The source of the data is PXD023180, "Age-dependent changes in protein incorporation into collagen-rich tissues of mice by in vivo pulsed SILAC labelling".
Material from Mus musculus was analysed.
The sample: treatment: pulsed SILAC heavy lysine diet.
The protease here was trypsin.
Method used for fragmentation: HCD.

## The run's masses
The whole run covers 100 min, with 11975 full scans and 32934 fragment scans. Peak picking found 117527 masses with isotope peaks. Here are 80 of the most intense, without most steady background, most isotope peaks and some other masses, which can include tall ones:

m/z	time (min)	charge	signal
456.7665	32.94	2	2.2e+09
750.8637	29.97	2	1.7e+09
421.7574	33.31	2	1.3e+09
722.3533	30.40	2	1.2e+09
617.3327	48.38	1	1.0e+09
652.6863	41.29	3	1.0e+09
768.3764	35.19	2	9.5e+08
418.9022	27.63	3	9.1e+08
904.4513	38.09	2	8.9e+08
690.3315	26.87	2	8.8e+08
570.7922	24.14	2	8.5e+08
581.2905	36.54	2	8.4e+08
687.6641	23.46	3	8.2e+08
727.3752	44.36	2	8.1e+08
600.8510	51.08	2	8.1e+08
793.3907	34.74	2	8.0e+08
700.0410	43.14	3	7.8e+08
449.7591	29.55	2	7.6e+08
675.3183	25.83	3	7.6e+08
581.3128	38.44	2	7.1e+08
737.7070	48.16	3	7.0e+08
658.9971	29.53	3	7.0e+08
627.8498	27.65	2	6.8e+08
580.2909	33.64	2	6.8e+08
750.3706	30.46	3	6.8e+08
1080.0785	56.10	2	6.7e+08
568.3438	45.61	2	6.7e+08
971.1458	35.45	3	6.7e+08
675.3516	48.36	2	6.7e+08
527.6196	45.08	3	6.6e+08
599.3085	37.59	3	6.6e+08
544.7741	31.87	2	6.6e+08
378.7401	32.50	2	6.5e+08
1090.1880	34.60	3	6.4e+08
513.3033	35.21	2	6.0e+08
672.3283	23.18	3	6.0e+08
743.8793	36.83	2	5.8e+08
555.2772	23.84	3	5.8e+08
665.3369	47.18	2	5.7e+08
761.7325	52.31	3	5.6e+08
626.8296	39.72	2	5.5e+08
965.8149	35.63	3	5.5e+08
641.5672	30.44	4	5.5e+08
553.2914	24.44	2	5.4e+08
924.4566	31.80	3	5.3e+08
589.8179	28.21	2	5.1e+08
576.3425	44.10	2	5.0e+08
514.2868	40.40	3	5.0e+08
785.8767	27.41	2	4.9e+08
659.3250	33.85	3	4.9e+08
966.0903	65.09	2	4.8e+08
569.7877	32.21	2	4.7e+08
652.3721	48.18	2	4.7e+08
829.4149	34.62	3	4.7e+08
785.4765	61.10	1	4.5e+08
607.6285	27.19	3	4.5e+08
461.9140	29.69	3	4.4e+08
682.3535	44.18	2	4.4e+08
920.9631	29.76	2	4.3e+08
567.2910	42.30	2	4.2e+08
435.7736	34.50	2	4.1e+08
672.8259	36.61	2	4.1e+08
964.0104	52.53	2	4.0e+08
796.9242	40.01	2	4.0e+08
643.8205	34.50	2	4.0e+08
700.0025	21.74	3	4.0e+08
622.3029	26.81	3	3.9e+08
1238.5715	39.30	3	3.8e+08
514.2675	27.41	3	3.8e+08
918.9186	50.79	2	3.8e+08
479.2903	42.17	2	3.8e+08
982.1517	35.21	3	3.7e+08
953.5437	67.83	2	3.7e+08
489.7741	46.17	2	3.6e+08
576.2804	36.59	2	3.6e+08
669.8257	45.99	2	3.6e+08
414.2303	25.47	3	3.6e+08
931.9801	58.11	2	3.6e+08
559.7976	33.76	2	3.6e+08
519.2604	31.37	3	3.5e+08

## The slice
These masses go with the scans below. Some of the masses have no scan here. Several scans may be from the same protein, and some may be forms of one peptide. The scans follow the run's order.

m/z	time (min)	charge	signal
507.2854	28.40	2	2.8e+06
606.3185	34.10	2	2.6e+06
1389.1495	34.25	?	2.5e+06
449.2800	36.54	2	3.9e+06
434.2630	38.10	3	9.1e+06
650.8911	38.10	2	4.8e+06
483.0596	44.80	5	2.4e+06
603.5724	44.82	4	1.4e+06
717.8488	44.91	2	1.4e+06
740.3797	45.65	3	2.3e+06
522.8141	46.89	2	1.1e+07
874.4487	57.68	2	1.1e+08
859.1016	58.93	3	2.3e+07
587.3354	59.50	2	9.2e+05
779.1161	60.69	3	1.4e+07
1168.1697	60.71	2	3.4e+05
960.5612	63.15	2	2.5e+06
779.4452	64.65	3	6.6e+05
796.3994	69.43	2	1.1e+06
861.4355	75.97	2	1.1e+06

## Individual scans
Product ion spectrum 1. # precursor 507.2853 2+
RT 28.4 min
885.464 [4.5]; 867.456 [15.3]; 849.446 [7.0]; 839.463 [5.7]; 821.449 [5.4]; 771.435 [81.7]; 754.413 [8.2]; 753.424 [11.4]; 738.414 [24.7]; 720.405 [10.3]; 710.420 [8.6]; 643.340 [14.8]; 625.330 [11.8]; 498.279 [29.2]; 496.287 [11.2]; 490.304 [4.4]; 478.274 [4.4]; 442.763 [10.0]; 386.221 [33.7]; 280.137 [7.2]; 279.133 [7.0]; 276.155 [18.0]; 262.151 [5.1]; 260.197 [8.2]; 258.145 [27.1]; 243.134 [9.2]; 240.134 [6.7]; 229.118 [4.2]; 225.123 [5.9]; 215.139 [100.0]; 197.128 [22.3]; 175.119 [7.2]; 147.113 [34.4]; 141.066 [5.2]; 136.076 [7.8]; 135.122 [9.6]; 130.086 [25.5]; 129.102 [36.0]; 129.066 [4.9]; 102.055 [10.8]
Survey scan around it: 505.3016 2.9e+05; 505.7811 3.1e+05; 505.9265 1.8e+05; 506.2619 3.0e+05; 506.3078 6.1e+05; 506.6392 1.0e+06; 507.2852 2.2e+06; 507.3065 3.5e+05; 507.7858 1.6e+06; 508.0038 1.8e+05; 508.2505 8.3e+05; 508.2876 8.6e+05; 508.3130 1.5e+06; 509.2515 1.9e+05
Fragment matches: y(1) +K 147.113 | y(2) +Q[+0.9840] 276.155 | y(6) 771.435 | y(6)(2+) 386.221 | y(7)(2+) +L 442.763 | b(2) +EL 243.134 | b(4) +PR 496.287 | b(6) +LE 738.414 | b(7) +Q[+0.9840] 867.456 | y(1)-H2O 129.102 | y(1)-NH3 130.086 | y(2)-H2O 258.145 | y(6)-H2O 753.424 | y(6)-NH3 754.413 | b(2)-H2O 225.123 | b(4)-H2O 478.274 | b(4)-NH3(2+) 240.134 | b(6)-H2O 720.405 | b(7)-H2O 849.446 | a(1) 102.055 | a(2) 215.139 | a(6) 710.420 | a(7) 839.463 | p-H2O(2+) 498.279 | internal-PRLEQ[+0.9840] 625.330
Potential peptides:
- ELPRLEQ[+0.9840]K (0.99)
Protein: Collagen alpha-3(VI) chain (Col6a3, E9PWQ3)

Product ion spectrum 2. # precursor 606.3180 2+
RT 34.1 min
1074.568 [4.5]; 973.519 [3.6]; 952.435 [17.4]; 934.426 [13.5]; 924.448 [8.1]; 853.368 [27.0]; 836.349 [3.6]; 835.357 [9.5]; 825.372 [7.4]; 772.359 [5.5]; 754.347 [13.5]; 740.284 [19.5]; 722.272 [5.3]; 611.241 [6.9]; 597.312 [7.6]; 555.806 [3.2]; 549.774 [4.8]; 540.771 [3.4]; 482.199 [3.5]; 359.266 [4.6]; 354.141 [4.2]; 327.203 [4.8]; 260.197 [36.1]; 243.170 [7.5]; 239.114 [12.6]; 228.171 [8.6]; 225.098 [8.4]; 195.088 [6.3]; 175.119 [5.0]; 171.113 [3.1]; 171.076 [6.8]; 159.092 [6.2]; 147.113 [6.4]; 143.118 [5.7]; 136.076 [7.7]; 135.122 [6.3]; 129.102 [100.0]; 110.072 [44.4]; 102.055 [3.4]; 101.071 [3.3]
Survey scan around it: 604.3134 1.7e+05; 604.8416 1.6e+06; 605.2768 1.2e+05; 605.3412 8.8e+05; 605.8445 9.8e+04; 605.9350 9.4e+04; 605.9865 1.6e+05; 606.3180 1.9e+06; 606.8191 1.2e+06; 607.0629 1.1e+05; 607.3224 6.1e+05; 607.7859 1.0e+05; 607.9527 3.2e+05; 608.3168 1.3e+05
Fragment matches: y(2) +KI 260.197 | y(3) +V 359.266 | y(8) 973.519 | y(9) +T 1074.568 | b(2) +HT 239.114 | b(3) +D 354.141 | b(4) +Q 482.199 | b(5) +E 611.241 | b(6) +E 740.284 | b(7) +L 853.368 | b(8) +V 952.435 | b(9)(2+) +K 540.771 | y(2)-NH3 243.170 | b(6)-H2O 722.272 | b(7)-H2O 835.357 | b(7)-NH3 836.349 | b(8)-H2O 934.426 | a(7) 825.372 | a(8) 924.448 | p-H2O(2+) 597.312 | internal-VK 228.171 | imm(Q) 101.071 | imm(E) 102.055 | imm(H) 110.072
Potential peptides:
- HTDQEELVKI (0.99)
Protein: Collagen alpha-3(VI) chain (Col6a3, E9PWQ3)

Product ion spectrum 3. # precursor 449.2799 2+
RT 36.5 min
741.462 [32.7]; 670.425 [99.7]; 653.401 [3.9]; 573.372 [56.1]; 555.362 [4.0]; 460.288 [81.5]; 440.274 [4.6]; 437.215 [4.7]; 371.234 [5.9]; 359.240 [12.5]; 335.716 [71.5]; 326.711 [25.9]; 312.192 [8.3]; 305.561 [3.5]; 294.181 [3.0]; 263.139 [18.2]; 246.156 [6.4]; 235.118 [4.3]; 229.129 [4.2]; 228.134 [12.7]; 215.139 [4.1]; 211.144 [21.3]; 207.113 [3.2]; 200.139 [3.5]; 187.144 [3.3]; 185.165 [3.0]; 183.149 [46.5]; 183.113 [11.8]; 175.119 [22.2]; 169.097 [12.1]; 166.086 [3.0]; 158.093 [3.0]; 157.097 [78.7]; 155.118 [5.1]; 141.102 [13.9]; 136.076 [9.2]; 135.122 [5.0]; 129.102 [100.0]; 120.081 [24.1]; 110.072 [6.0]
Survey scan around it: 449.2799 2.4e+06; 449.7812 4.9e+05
Fragment matches: y(1) +R 175.119 | y(2) +A 246.156 | y(3) +I 359.240 | y(4) +T 460.288 | y(5) +L 573.372 | y(6) +P 670.425 | y(6)(2+) 335.716 | y(7) +A 741.462 | y(7)(2+) 371.234 | b(2) +GV 157.097 | b(3) +A 228.134 | y(1)-NH3 158.093 | y(2)-NH3 229.129 | y(5)-H2O 555.362 | y(6)-NH3 653.401 | y(6)-H2O(2+) 326.711 | a(2) 129.102 | a(3) 200.139 | p-H2O(2+) 440.274 | internal-AP-CO 141.102 | internal-AP 169.097 | internal-PL-CO 183.149 | internal-LT-CO 187.144 | internal-PL 211.144 | internal-LT 215.139 | internal-PLT-H2O 294.181 | internal-PLT 312.192
Potential peptides:
- GVAPLTIAR (0.99)
Protein: Collagen alpha-3(VI) chain (Col6a3, E9PWQ3)

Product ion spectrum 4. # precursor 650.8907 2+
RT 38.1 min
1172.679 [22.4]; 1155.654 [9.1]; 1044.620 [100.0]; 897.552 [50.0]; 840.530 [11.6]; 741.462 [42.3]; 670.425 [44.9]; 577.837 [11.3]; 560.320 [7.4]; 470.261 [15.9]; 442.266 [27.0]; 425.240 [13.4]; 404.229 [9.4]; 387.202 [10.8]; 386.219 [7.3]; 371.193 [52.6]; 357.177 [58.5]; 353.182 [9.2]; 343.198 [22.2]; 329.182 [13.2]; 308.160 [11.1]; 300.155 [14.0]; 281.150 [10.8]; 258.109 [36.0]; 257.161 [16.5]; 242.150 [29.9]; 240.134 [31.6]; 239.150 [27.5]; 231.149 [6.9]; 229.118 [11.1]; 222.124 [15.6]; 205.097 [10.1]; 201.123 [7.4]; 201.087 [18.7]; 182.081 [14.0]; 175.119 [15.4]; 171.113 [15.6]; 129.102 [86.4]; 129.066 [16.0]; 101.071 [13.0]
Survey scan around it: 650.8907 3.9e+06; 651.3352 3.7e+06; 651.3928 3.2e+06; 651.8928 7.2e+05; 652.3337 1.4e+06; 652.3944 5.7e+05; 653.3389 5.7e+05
Relative to scan 3, this peptide measures about 403.22 Da heavier. The peaks in common include scan 3's y(1), y(6) and y(7). Shifted by that mass: scan 3's b(2) to 560.320 (b(5) here).
Fragment matches: y(1) +R 175.119 | y(6) 670.425 | y(7) +A 741.462 | y(8) +V 840.530 | y(9) +G 897.552 | y(10) +F 1044.620 | y(11) +Q 1172.679 | b(2) +KQ 257.161 | b(3) +F 404.229 | b(5) +GV 560.320 | y(11)-NH3 1155.654 | y(11)-H2O(2+) 577.837 | b(2)-H2O 239.150 | b(2)-NH3 240.134 | b(3)-H2O 386.219 | b(3)-NH3 387.202 | internal-VA 171.113 | internal-FG 205.097 | imm(Q) 101.071
Potential peptides:
- KQFGVAPLTIAR (0.99)
Protein: Collagen alpha-3(VI) chain (Col6a3, E9PWQ3)

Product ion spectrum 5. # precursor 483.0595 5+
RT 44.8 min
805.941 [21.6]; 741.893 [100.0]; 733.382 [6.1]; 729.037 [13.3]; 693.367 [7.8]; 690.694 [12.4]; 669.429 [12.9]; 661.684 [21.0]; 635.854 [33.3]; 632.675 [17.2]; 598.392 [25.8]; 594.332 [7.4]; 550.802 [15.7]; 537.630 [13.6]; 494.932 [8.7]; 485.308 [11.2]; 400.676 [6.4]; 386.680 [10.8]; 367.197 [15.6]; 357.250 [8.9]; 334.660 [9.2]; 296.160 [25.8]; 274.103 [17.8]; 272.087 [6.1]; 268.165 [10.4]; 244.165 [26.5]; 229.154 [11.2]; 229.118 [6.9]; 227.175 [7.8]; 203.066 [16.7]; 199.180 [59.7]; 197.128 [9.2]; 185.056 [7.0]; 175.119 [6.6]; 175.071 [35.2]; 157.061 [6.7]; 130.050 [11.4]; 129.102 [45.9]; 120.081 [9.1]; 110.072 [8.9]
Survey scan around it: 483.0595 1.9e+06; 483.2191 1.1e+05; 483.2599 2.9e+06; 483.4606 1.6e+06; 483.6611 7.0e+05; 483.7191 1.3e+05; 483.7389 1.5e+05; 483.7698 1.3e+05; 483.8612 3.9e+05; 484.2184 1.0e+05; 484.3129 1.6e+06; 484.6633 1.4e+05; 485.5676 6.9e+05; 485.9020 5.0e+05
Fragment matches: y(1) +R 175.119 | y(9)(2+) 550.802 | y(11)(2+) +GI 635.854 | y(12)(2+) +D 693.367 | y(13)(2+) +P 741.893 | y(13)(3+) 494.932 | y(14)(2+) +K 805.941 | y(14)(3+) 537.630 | y(16)(3+) +AV 594.332 | y(17)(3+) +D 632.675 | y(18)(3+) +S 661.684 | y(19)(3+) +S 690.694 | y(20)(3+) +D 729.037 | b(2) +LI 227.175 | y(13)-NH3(2+) 733.382 | a(2) 199.180 | internal-SS-H2O 157.061 | internal-SS 175.071 | internal-DS-H2O 185.056 | internal-DS 203.066 | internal-ID 229.118 | internal-SDA 274.103 | imm(H) 110.072 | imm(F) 120.081
Potential peptides:
- LIDSSDAVKPDGIAHIRDFVSR (0.99)
Protein: Collagen alpha-3(VI) chain (Col6a3, E9PWQ3)

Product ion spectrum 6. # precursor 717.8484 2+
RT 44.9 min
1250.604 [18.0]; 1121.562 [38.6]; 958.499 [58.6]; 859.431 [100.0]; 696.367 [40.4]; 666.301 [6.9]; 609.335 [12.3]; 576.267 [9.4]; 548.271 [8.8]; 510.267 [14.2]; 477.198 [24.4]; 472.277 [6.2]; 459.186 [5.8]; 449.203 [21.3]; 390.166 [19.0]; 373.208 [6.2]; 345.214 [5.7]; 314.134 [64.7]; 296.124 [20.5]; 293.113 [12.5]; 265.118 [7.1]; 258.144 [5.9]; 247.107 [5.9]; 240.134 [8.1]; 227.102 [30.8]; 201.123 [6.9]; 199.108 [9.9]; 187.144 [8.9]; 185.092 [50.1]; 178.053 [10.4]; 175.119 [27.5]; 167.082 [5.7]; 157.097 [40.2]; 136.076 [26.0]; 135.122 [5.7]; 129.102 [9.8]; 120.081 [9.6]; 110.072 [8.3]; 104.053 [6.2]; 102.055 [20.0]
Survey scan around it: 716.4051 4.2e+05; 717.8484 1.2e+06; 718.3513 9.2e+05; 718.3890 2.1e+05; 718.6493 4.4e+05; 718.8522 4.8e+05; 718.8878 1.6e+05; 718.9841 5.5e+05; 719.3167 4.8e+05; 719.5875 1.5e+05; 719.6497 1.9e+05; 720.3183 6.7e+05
Fragment matches: y(1) +R 175.119 | y(4) +STF 510.267 | y(5) +V 609.335 | y(6) +S 696.367 | y(7) +Y 859.431 | y(8) +V 958.499 | y(9) +Y 1121.562 | y(10) +E 1250.604 | b(2) +SP 185.092 | b(3) +E 314.134 | b(4) +Y 477.198 | b(5) +V 576.267 | b(2)-H2O 167.082 | b(3)-H2O 296.124 | b(4)-H2O 459.186 | a(2) 157.097 | a(4) 449.203 | a(5) 548.271 | internal-PE-CO 199.108 | internal-PE 227.102 | internal-EY-CO 265.118 | internal-EY 293.113 | internal-PEY 390.166 | imm(E) 102.055 | imm(F) 120.081 | imm(Y) 136.076
Potential peptides:
- SPEYVYSVSTFR (0.99)
Protein: Collagen alpha-3(VI) chain (Col6a3, E9PWQ3)

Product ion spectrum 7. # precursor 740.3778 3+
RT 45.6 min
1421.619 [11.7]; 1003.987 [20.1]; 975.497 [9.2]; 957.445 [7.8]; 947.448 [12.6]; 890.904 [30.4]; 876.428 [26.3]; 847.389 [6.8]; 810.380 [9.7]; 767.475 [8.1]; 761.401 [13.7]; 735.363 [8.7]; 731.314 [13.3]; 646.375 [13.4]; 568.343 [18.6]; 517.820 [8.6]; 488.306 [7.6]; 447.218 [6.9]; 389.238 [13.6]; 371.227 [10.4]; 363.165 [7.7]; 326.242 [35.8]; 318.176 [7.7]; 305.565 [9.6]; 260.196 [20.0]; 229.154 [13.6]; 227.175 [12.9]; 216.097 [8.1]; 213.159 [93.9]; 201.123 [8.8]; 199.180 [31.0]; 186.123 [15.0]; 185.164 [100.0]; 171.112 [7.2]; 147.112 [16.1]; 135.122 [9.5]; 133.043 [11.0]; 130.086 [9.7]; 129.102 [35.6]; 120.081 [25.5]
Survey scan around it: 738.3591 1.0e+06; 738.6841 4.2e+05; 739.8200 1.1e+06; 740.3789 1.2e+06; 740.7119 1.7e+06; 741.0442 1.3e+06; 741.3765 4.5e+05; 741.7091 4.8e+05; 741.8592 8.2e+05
Fragment matches: y(1) +K 147.112 | y(2) +L 260.196 | y(3) +E 389.238 | y(4) +V 488.306 | y(6) +SA 646.375 | y(7) +D 761.401 | y(8) +D 876.428 | y(9) +V 975.497 | y(13) 1421.619 | y(16)(2+) +SGK 847.389 | y(17)(2+) +S 890.904 | y(18)(2+) +I 947.448 | y(19)(2+) +L 1003.987 | b(2) +LV 213.159 | b(3) +L 326.242 | y(1)-H2O 129.102 | y(1)-NH3 130.086 | y(3)-H2O 371.227 | a(2) 185.164 | internal-AV 171.112 | internal-GK 186.123 | internal-LI-CO 199.180 | internal-IS 201.123 | internal-LI 227.175
Potential peptides:
- LVLISSGKSDDEVDDSAVELK (0.99)
Protein: Collagen alpha-3(VI) chain (Col6a3, E9PWQ3)

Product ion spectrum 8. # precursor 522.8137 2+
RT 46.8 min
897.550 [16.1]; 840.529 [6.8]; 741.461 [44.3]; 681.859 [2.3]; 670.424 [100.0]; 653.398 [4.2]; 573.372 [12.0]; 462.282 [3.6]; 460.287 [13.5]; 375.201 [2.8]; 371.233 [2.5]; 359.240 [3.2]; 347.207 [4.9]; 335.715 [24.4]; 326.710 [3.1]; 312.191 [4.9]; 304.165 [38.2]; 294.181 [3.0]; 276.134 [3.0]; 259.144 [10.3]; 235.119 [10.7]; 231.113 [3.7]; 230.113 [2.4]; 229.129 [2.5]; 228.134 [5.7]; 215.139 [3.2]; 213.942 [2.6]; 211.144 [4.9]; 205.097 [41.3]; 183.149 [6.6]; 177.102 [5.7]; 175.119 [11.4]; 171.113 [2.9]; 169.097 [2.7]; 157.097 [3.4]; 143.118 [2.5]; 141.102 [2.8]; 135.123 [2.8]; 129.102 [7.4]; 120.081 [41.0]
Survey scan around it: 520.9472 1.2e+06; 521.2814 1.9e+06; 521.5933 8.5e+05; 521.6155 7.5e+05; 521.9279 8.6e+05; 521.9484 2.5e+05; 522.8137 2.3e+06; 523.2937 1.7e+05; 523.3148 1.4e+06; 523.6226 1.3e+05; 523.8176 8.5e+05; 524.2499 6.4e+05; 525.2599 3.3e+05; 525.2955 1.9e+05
Relative to scan 3, this peptide measures about 147.07 Da heavier. Shared peaks include that scan's y(1), y(3), y(4), y(5), y(6), y(6)(2+), y(7) and y(7)(2+). Moved by the same mass: scan 3's b(2) to 304.165 (b(3) here), b(3) to 375.201 (b(4) here).
Fragment matches: y(1) +R 175.119 | y(3) +IA 359.240 | y(4) +T 460.287 | y(5) +L 573.372 | y(6) +P 670.424 | y(6)(2+) 335.715 | y(7) +A 741.461 | y(7)(2+) 371.233 | y(8) +V 840.529 | y(9) +G 897.550 | b(2) +FG 205.097 | b(3) +V 304.165 | b(4) +A 375.201 | y(2)-NH3 229.129 | y(6)-NH3 653.398 | y(6)-H2O(2+) 326.710 | a(2) 177.102 | a(4) 347.207 | internal-GV-CO 129.102 | internal-AP-CO 141.102 | internal-VA-CO 143.118 | internal-GV 157.097 | internal-AP 169.097 | internal-VA 171.113 | internal-PL-CO 183.149 | internal-PL 211.144 | internal-LT 215.139 | internal-GVA 228.134 | internal-PLT-H2O 294.181 | internal-PLT 312.191 | imm(F) 120.081
Potential peptides:
- FGVAPLTIAR (0.99)
Protein: Collagen alpha-3(VI) chain (Col6a3, E9PWQ3)

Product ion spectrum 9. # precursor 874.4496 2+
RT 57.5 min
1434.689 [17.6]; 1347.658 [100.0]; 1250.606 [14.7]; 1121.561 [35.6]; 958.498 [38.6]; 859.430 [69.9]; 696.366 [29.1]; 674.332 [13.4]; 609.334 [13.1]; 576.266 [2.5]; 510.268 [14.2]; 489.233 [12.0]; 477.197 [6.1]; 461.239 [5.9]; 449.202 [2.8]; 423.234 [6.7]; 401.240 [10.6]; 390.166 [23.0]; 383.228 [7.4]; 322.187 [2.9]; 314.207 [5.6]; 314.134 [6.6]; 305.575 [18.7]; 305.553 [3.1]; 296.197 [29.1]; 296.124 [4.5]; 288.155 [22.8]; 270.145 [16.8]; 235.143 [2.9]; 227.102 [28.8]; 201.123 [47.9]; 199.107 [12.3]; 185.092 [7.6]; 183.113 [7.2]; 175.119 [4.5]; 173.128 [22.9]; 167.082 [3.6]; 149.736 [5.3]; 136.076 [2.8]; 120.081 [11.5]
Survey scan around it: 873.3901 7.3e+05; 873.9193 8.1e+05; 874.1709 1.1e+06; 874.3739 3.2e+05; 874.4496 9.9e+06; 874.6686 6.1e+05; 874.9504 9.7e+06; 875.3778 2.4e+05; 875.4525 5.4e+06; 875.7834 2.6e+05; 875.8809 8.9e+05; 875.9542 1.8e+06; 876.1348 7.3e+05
Compared with scan 6, the neutral mass is about 313.20 Da heavier. Shared peaks include that scan's y(1), y(4), y(5), y(6), y(7), y(8), y(9) and y(10).
Fragment matches: y(1) +R 175.119 | y(2) +F 322.187 | y(3) +T 423.234 | y(4) +S 510.268 | y(5) +V 609.334 | y(6) +S 696.366 | y(7) +Y 859.430 | y(8) +V 958.498 | y(9) +Y 1121.561 | y(10) +E 1250.606 | y(11) +P 1347.658 | y(11)(2+) 674.332 | y(12) +S 1434.689 | b(2) +IS 201.123 | b(3) +L 314.207 | b(4) +S 401.240 | b(2)-H2O 183.113 | b(3)-H2O 296.197 | b(4)-H2O 383.228 | a(2) 173.128 | internal-SP-H2O 167.082 | internal-SP 185.092 | internal-PE-CO 199.107 | internal-PE 227.102 | internal-SLS-H2O 270.145 | internal-SLS 288.155 | internal-SPE-H2O 296.124 | internal-SPE 314.134 | internal-PEY 390.166 | internal-SPEY 477.197 | internal-PEYV 489.233 | imm(F) 120.081 | imm(Y) 136.076
Potential peptides:
- ISLSPEYVYSVSTFR (0.99)
Protein: Collagen alpha-3(VI) chain (Col6a3, E9PWQ3)

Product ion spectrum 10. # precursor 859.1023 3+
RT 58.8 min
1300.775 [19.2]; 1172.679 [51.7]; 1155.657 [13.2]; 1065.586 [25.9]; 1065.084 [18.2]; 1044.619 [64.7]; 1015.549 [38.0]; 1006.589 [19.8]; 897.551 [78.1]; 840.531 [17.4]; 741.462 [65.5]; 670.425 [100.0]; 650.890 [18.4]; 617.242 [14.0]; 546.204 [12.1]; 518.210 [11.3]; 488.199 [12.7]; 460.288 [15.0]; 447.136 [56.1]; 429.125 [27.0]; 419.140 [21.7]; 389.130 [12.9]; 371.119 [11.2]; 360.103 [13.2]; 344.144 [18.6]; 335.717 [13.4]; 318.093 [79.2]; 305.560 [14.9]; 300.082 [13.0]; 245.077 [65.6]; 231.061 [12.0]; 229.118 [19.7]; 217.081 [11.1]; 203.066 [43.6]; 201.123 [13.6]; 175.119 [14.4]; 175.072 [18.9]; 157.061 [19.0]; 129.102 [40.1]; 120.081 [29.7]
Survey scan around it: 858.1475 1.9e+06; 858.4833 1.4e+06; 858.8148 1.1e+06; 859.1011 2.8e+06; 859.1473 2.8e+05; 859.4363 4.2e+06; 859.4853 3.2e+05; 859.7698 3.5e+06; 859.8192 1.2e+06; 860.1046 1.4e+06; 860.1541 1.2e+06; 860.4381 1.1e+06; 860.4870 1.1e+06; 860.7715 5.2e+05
Against scan 4, this peptide measures about 1274.52 Da heavier. Recurring here: that scan's y(1), y(6), y(7), y(8), y(9), y(10) and y(11).
Fragment matches: y(1) +R 175.119 | y(4) +TIA 460.288 | y(6) +PL 670.425 | y(6)(2+) 335.717 | y(7) +A 741.462 | y(8) +V 840.531 | y(9) +G 897.551 | y(10) +F 1044.619 | y(11) +Q 1172.679 | y(12) +K 1300.775 | y(12)(2+) 650.890 | y(19)(2+) 1015.549 | y(20)(2+) +V 1065.084 | b(2) +SD 203.066 | b(3) +D 318.093 | b(4) +E 447.136 | b(5) +V 546.204 | y(11)-NH3 1155.657 | b(3)-H2O 300.082 | b(4)-H2O 429.125 | a(2) 175.072 | a(4) 419.140 | a(5) 518.210 | internal-EV-CO 201.123 | internal-DE-CO 217.081 | internal-EV 229.118 | internal-DD 231.061 | internal-DE 245.077 | internal-DEV 344.144 | internal-DDE 360.103 | internal-DDSA 389.130 | imm(F) 120.081 | y(20)(2+) M+1 1065.586
Potential peptides:
- SDDEVDDSAVELKQFGVAPLTIAR (0.99)
Protein: Collagen alpha-3(VI) chain (Col6a3, E9PWQ3)

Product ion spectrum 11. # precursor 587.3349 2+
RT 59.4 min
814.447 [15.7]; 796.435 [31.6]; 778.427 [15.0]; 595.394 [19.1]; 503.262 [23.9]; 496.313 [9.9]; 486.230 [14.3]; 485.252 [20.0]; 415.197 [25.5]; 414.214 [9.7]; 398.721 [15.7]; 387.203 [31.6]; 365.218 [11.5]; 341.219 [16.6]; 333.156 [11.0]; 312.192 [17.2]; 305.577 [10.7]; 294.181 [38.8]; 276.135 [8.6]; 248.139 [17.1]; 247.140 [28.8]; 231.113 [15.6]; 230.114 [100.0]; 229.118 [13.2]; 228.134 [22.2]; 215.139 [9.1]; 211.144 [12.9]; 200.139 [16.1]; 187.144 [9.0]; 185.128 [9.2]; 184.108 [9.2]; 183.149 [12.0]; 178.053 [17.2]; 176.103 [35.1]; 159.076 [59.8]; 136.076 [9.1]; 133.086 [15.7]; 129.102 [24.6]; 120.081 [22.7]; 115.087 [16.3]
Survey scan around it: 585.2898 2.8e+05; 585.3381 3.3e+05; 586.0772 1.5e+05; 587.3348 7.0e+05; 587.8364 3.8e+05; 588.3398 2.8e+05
Fragment matches: y(1) +R[+0.9840] 176.103 | y(2) +A 247.140 | b(2) +QF 276.135 | b(3) +G 333.156 | b(5) +VA 503.262 | b(8) +PLT 814.447 | y(1)-NH3 159.076 | y(2)-NH3 230.114 | b(4)-H2O 414.214 | b(4)-NH3 415.197 | b(5)-H2O 485.252 | b(5)-NH3 486.230 | b(8)-H2O 796.435 | a(2) 248.139 | internal-PL-CO 183.149 | internal-IA 185.128 | internal-LT-CO 187.144 | internal-PL 211.144 | internal-LT 215.139 | internal-GVA 228.134 | internal-PLT-H2O 294.181 | internal-PLT 312.192 | internal-PLTIA 496.313 | imm(F) 120.081
Potential peptides:
- QFGVAPLTIAR[+0.9840] (0.90)
Protein: Collagen alpha-3(VI) chain (Col6a3, E9PWQ3)

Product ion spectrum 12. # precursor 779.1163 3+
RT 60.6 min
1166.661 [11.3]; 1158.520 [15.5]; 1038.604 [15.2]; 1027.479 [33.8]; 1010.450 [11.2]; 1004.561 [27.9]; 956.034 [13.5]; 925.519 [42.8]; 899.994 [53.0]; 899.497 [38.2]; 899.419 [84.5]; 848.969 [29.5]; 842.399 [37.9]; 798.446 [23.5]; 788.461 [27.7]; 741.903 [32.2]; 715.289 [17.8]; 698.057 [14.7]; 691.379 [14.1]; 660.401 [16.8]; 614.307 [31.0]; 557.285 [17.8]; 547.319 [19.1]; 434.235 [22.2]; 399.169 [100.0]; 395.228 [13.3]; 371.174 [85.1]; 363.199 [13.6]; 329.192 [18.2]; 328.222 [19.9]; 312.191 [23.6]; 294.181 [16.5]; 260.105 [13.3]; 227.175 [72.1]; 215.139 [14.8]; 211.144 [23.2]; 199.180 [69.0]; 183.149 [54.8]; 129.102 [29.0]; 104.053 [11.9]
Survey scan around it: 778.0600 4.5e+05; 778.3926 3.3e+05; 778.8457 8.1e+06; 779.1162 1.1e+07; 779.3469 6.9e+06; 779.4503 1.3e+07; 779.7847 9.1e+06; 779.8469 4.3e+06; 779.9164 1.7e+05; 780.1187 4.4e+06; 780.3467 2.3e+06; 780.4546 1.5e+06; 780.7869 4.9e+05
Fragment matches: y(3) +STR 363.199 | y(4) +A 434.235 | y(5) +L 547.319 | y(6) +I 660.401 | y(7) +Q 788.461 | y(8) +H 925.519 | y(9) +I 1038.604 | y(10) +Q 1166.661 | y(12)(2+) +SQ 691.379 | y(13)(2+) +T 741.903 | y(14)(2+) +L 798.446 | y(15)(2+) +T 848.969 | y(16)(2+) +T 899.497 | y(17)(2+) +I 956.034 | y(18)(2+) +P 1004.561 | b(2) +LL 227.175 | b(3) +T 328.222 | a(2) 199.180 | internal-PI-CO 183.149 | internal-PI 211.144 | internal-LT 215.139 | internal-LTP-H2O 294.181 | internal-LTP 312.191 | y(16)(2+) M+1 899.994
Potential peptides:
- LLTPITTLTSQQIHQILASTR (0.99)
Protein: Collagen alpha-3(VI) chain (Col6a3, E9PWQ3)

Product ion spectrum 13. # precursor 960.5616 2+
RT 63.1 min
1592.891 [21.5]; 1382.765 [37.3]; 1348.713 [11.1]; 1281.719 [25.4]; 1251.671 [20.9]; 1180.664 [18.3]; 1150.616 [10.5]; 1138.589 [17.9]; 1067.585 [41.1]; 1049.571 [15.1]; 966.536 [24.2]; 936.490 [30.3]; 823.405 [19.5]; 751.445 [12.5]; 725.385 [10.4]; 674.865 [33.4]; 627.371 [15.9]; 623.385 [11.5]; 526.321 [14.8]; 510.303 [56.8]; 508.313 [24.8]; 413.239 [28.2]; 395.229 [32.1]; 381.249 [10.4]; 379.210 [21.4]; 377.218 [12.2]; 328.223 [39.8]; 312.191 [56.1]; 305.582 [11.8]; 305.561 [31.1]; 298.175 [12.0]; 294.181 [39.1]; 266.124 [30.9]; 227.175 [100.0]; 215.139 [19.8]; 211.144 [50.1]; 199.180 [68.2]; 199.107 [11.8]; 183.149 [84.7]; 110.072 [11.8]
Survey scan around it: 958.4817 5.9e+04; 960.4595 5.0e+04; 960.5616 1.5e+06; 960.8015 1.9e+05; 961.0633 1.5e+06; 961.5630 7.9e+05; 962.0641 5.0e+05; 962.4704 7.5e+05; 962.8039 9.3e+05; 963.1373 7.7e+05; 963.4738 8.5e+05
Relative to scan 12, the neutral mass is about 415.22 Da lighter. Shared peaks include that scan's b(2) and b(3). Moved by the same mass: scan 12's y(8) to 510.303 (y(4) here), y(9) to 623.385 (y(5) here), y(10) to 751.445 (y(6) here).
Fragment matches: y(4) 510.303 | y(5) +I 623.385 | y(6) +Q 751.445 | y(8) +SQ 966.536 | y(9) +T 1067.585 | y(10) +L 1180.664 | y(11) +T 1281.719 | y(12) +T 1382.765 | y(14) +PI 1592.891 | b(2) +LL 227.175 | b(3) +T 328.223 | y(9)-H2O 1049.571 | a(2) 199.180 | internal-PI-CO 183.149 | internal-TP 199.107 | internal-PI 211.144 | internal-LT 215.139 | internal-HQ 266.124 | internal-LTP-H2O 294.181 | internal-LTP 312.191 | internal-QIH 379.210 | internal-TPIT 413.239 | internal-PITTL 526.321 | internal-PITTLT 627.371 | imm(H) 110.072
Potential peptides:
- LLTPITTLTSQQIHQIL (0.99)
Protein: Collagen alpha-3(VI) chain (Col6a3, E9PWQ3)

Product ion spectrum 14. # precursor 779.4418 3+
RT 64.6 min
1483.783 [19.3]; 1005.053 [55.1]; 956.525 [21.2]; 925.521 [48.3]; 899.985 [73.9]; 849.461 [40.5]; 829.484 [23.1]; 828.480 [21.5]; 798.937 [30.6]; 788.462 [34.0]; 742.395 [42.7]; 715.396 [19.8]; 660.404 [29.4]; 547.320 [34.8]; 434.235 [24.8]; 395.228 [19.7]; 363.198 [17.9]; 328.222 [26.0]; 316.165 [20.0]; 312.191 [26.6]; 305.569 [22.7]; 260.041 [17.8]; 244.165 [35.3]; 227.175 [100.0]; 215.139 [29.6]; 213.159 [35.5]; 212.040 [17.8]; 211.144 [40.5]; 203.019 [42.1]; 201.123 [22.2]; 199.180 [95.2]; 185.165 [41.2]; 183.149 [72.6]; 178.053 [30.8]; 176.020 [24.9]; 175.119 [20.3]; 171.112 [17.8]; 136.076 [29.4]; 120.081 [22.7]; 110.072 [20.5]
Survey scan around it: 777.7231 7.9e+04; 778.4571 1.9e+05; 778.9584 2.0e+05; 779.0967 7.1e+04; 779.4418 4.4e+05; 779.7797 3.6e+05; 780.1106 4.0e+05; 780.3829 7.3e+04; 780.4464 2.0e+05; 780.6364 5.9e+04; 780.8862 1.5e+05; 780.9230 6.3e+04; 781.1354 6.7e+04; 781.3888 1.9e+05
Relative to scan 12, this peptide measures about 0.98 Da heavier. Shared peaks include that scan's b(2), b(3), y(3), y(4), y(5), y(6), y(7) and y(8). Shifted by that mass, divided by the ion's charge: that scan's y(13)(2+) to 742.395, y(14)(2+) to 798.937, y(15)(2+) to 849.461, y(16)(2+) to 899.985, y(17)(2+) to 956.525.
Fragment matches: y(1) +R 175.119 | y(3) +ST 363.198 | y(4) +A 434.235 | y(5) +L 547.320 | y(6) +I 660.404 | y(7) +Q 788.462 | y(8) +H 925.521 | y(13) 1483.783 | y(13)(2+) 742.395 | y(14)(2+) +L 798.937 | y(15)(2+) +T 849.461 | y(16)(2+) +T 899.985 | y(17)(2+) +I 956.525 | y(18)(2+) +P 1005.053 | b(2) +LL 227.175 | b(3) +T 328.222 | a(2) 199.180 | internal-PI-CO 183.149 | internal-PI 211.144 | internal-LT 215.139 | internal-LTP 312.191 | imm(H) 110.072
Potential peptides:
- LLTPITTLTSQQ[+0.9840]IHQILASTR (0.50)
- LLTPITTLTSQ[+0.9840]QIHQILASTR (0.45)
Protein: Collagen alpha-3(VI) chain (Col6a3, E9PWQ3)

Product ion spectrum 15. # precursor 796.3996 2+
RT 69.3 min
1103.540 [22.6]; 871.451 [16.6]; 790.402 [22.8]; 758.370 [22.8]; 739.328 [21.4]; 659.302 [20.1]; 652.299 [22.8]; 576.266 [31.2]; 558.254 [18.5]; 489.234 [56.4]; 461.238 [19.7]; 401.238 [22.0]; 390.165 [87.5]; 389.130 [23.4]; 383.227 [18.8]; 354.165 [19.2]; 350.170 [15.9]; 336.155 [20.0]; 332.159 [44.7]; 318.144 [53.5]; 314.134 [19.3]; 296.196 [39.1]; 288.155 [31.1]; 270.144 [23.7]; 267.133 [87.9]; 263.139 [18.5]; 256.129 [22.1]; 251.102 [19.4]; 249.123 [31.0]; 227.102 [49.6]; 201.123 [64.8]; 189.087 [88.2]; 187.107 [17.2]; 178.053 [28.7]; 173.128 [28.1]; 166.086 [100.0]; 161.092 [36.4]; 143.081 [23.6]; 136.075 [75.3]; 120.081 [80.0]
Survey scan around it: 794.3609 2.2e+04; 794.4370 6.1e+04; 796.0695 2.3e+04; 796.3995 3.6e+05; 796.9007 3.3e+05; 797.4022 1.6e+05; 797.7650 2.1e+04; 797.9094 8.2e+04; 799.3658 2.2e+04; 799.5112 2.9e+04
Compared with scan 9, the neutral mass is about 156.10 Da lighter. Shared peaks include that scan's b(2) and b(4). Moved by the same mass: that scan's y(2) to 166.086 (y(1) here), y(3) to 267.133 (y(2) here), y(4) to 354.165 (y(3) here).
Fragment matches: y(1) +F 166.086 | y(2) +T 267.133 | y(3) +S 354.165 | b(2) +IS 201.123 | b(4) +LS 401.238 | b(7) +PEY 790.402 | y(2)-H2O 249.123 | y(3)-H2O 336.155 | b(3)-H2O 296.196 | b(4)-H2O 383.227 | b(8)-H2O 871.451 | a(2) 173.128 | internal-ST-CO 161.092 | internal-SV 187.107 | internal-ST 189.087 | internal-PE 227.102 | internal-YS 251.102 | internal-YV 263.139 | internal-SLS-H2O 270.144 | internal-SLS 288.155 | internal-SPE 314.134 | internal-VYS-H2O 332.159 | internal-VYS 350.170 | internal-PEY 390.165 | internal-PEYV 489.234 | internal-PEYVY 652.299 | internal-PEYVYS 739.328 | imm(F) 120.081 | imm(Y) 136.075
Potential peptides:
- ISLSPEYVYSVSTF (0.90)
Protein: Collagen alpha-3(VI) chain (Col6a3, E9PWQ3)

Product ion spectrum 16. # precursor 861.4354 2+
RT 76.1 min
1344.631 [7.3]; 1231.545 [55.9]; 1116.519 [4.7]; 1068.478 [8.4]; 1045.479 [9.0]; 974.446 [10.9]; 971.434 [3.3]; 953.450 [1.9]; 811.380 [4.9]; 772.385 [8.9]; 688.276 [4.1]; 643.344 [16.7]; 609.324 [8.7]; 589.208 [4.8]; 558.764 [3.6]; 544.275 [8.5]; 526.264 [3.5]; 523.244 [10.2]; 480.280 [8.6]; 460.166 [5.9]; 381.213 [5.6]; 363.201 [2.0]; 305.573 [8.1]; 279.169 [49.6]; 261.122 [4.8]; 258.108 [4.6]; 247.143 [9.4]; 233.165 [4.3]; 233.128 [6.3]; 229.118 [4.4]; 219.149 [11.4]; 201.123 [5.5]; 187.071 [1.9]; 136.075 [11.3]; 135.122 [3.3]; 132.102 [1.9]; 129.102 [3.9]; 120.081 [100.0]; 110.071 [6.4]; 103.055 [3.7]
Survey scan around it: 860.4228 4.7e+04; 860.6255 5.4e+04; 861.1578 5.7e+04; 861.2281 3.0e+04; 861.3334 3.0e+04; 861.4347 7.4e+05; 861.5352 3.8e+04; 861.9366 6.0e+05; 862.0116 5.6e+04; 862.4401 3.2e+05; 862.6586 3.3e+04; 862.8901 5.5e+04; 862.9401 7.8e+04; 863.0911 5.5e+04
Fragment matches: y(1) +L 132.102 | y(2) +F 279.169 | b(2) +YP 261.122 | b(5) +PSV 544.275 | b(6) +V 643.344 | b(7) +E 772.385 | b(9) +SD 974.446 | b(10) +A 1045.479 | b(11) +A 1116.519 | b(12) +D 1231.545 | b(13) +I 1344.631 | b(5)-H2O 526.264 | a(2) 233.128 | internal-DA 187.071 | internal-VE-CO 201.123 | internal-VF-CO 219.149 | internal-VE 229.118 | internal-VF 247.143 | internal-DAA 258.108 | internal-PPSV 381.213 | internal-PPSVV 480.280 | internal-PPSVVE 609.324 | imm(F) 120.081 | imm(Y) 136.075
Potential peptides:
- YPPSVVESDAADIVFL (0.98)
Protein: Collagen alpha-3(VI) chain (Col6a3, E9PWQ3)

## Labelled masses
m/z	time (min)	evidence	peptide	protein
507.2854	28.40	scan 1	ELPRLEQ[+0.9840]K	Col6a3
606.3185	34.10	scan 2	HTDQEELVKI	Col6a3
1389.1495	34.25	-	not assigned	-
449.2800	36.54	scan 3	GVAPLTIAR	Col6a3
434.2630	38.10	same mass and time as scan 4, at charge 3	KQFGVAPLTIAR	Col6a3
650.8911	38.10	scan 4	KQFGVAPLTIAR	Col6a3
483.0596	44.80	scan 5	LIDSSDAVKPDGIAHIRDFVSR	Col6a3
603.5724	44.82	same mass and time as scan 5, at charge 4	LIDSSDAVKPDGIAHIRDFVSR	Col6a3
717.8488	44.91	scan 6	SPEYVYSVSTFR	Col6a3
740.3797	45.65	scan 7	LVLISSGKSDDEVDDSAVELK	Col6a3
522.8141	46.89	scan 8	FGVAPLTIAR	Col6a3
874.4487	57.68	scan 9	ISLSPEYVYSVSTFR	Col6a3
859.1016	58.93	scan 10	SDDEVDDSAVELKQFGVAPLTIAR	Col6a3
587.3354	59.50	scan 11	QFGVAPLTIAR[+0.9840]	Col6a3
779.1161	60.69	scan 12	LLTPITTLTSQQIHQILASTR	Col6a3
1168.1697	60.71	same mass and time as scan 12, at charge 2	LLTPITTLTSQQIHQILASTR	Col6a3
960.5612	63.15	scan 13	LLTPITTLTSQQIHQIL	Col6a3
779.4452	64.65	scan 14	LLTPITTLTSQQ[+0.9840]IHQILASTR (site uncertain)	Col6a3
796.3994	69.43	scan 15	ISLSPEYVYSVSTF	Col6a3
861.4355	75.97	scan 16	YPPSVVESDAADIVFL	Col6a3

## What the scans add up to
- Scans 1, 2, 3, 4, 5, 6, 7, 8, 9, 10, 11, 12, 13, 14, 15 and 16: 15 peptides of Collagen alpha-3(VI) chain (Col6a3, E9PWQ3). These scans cover residues 1337-1458 of its 3284 residues.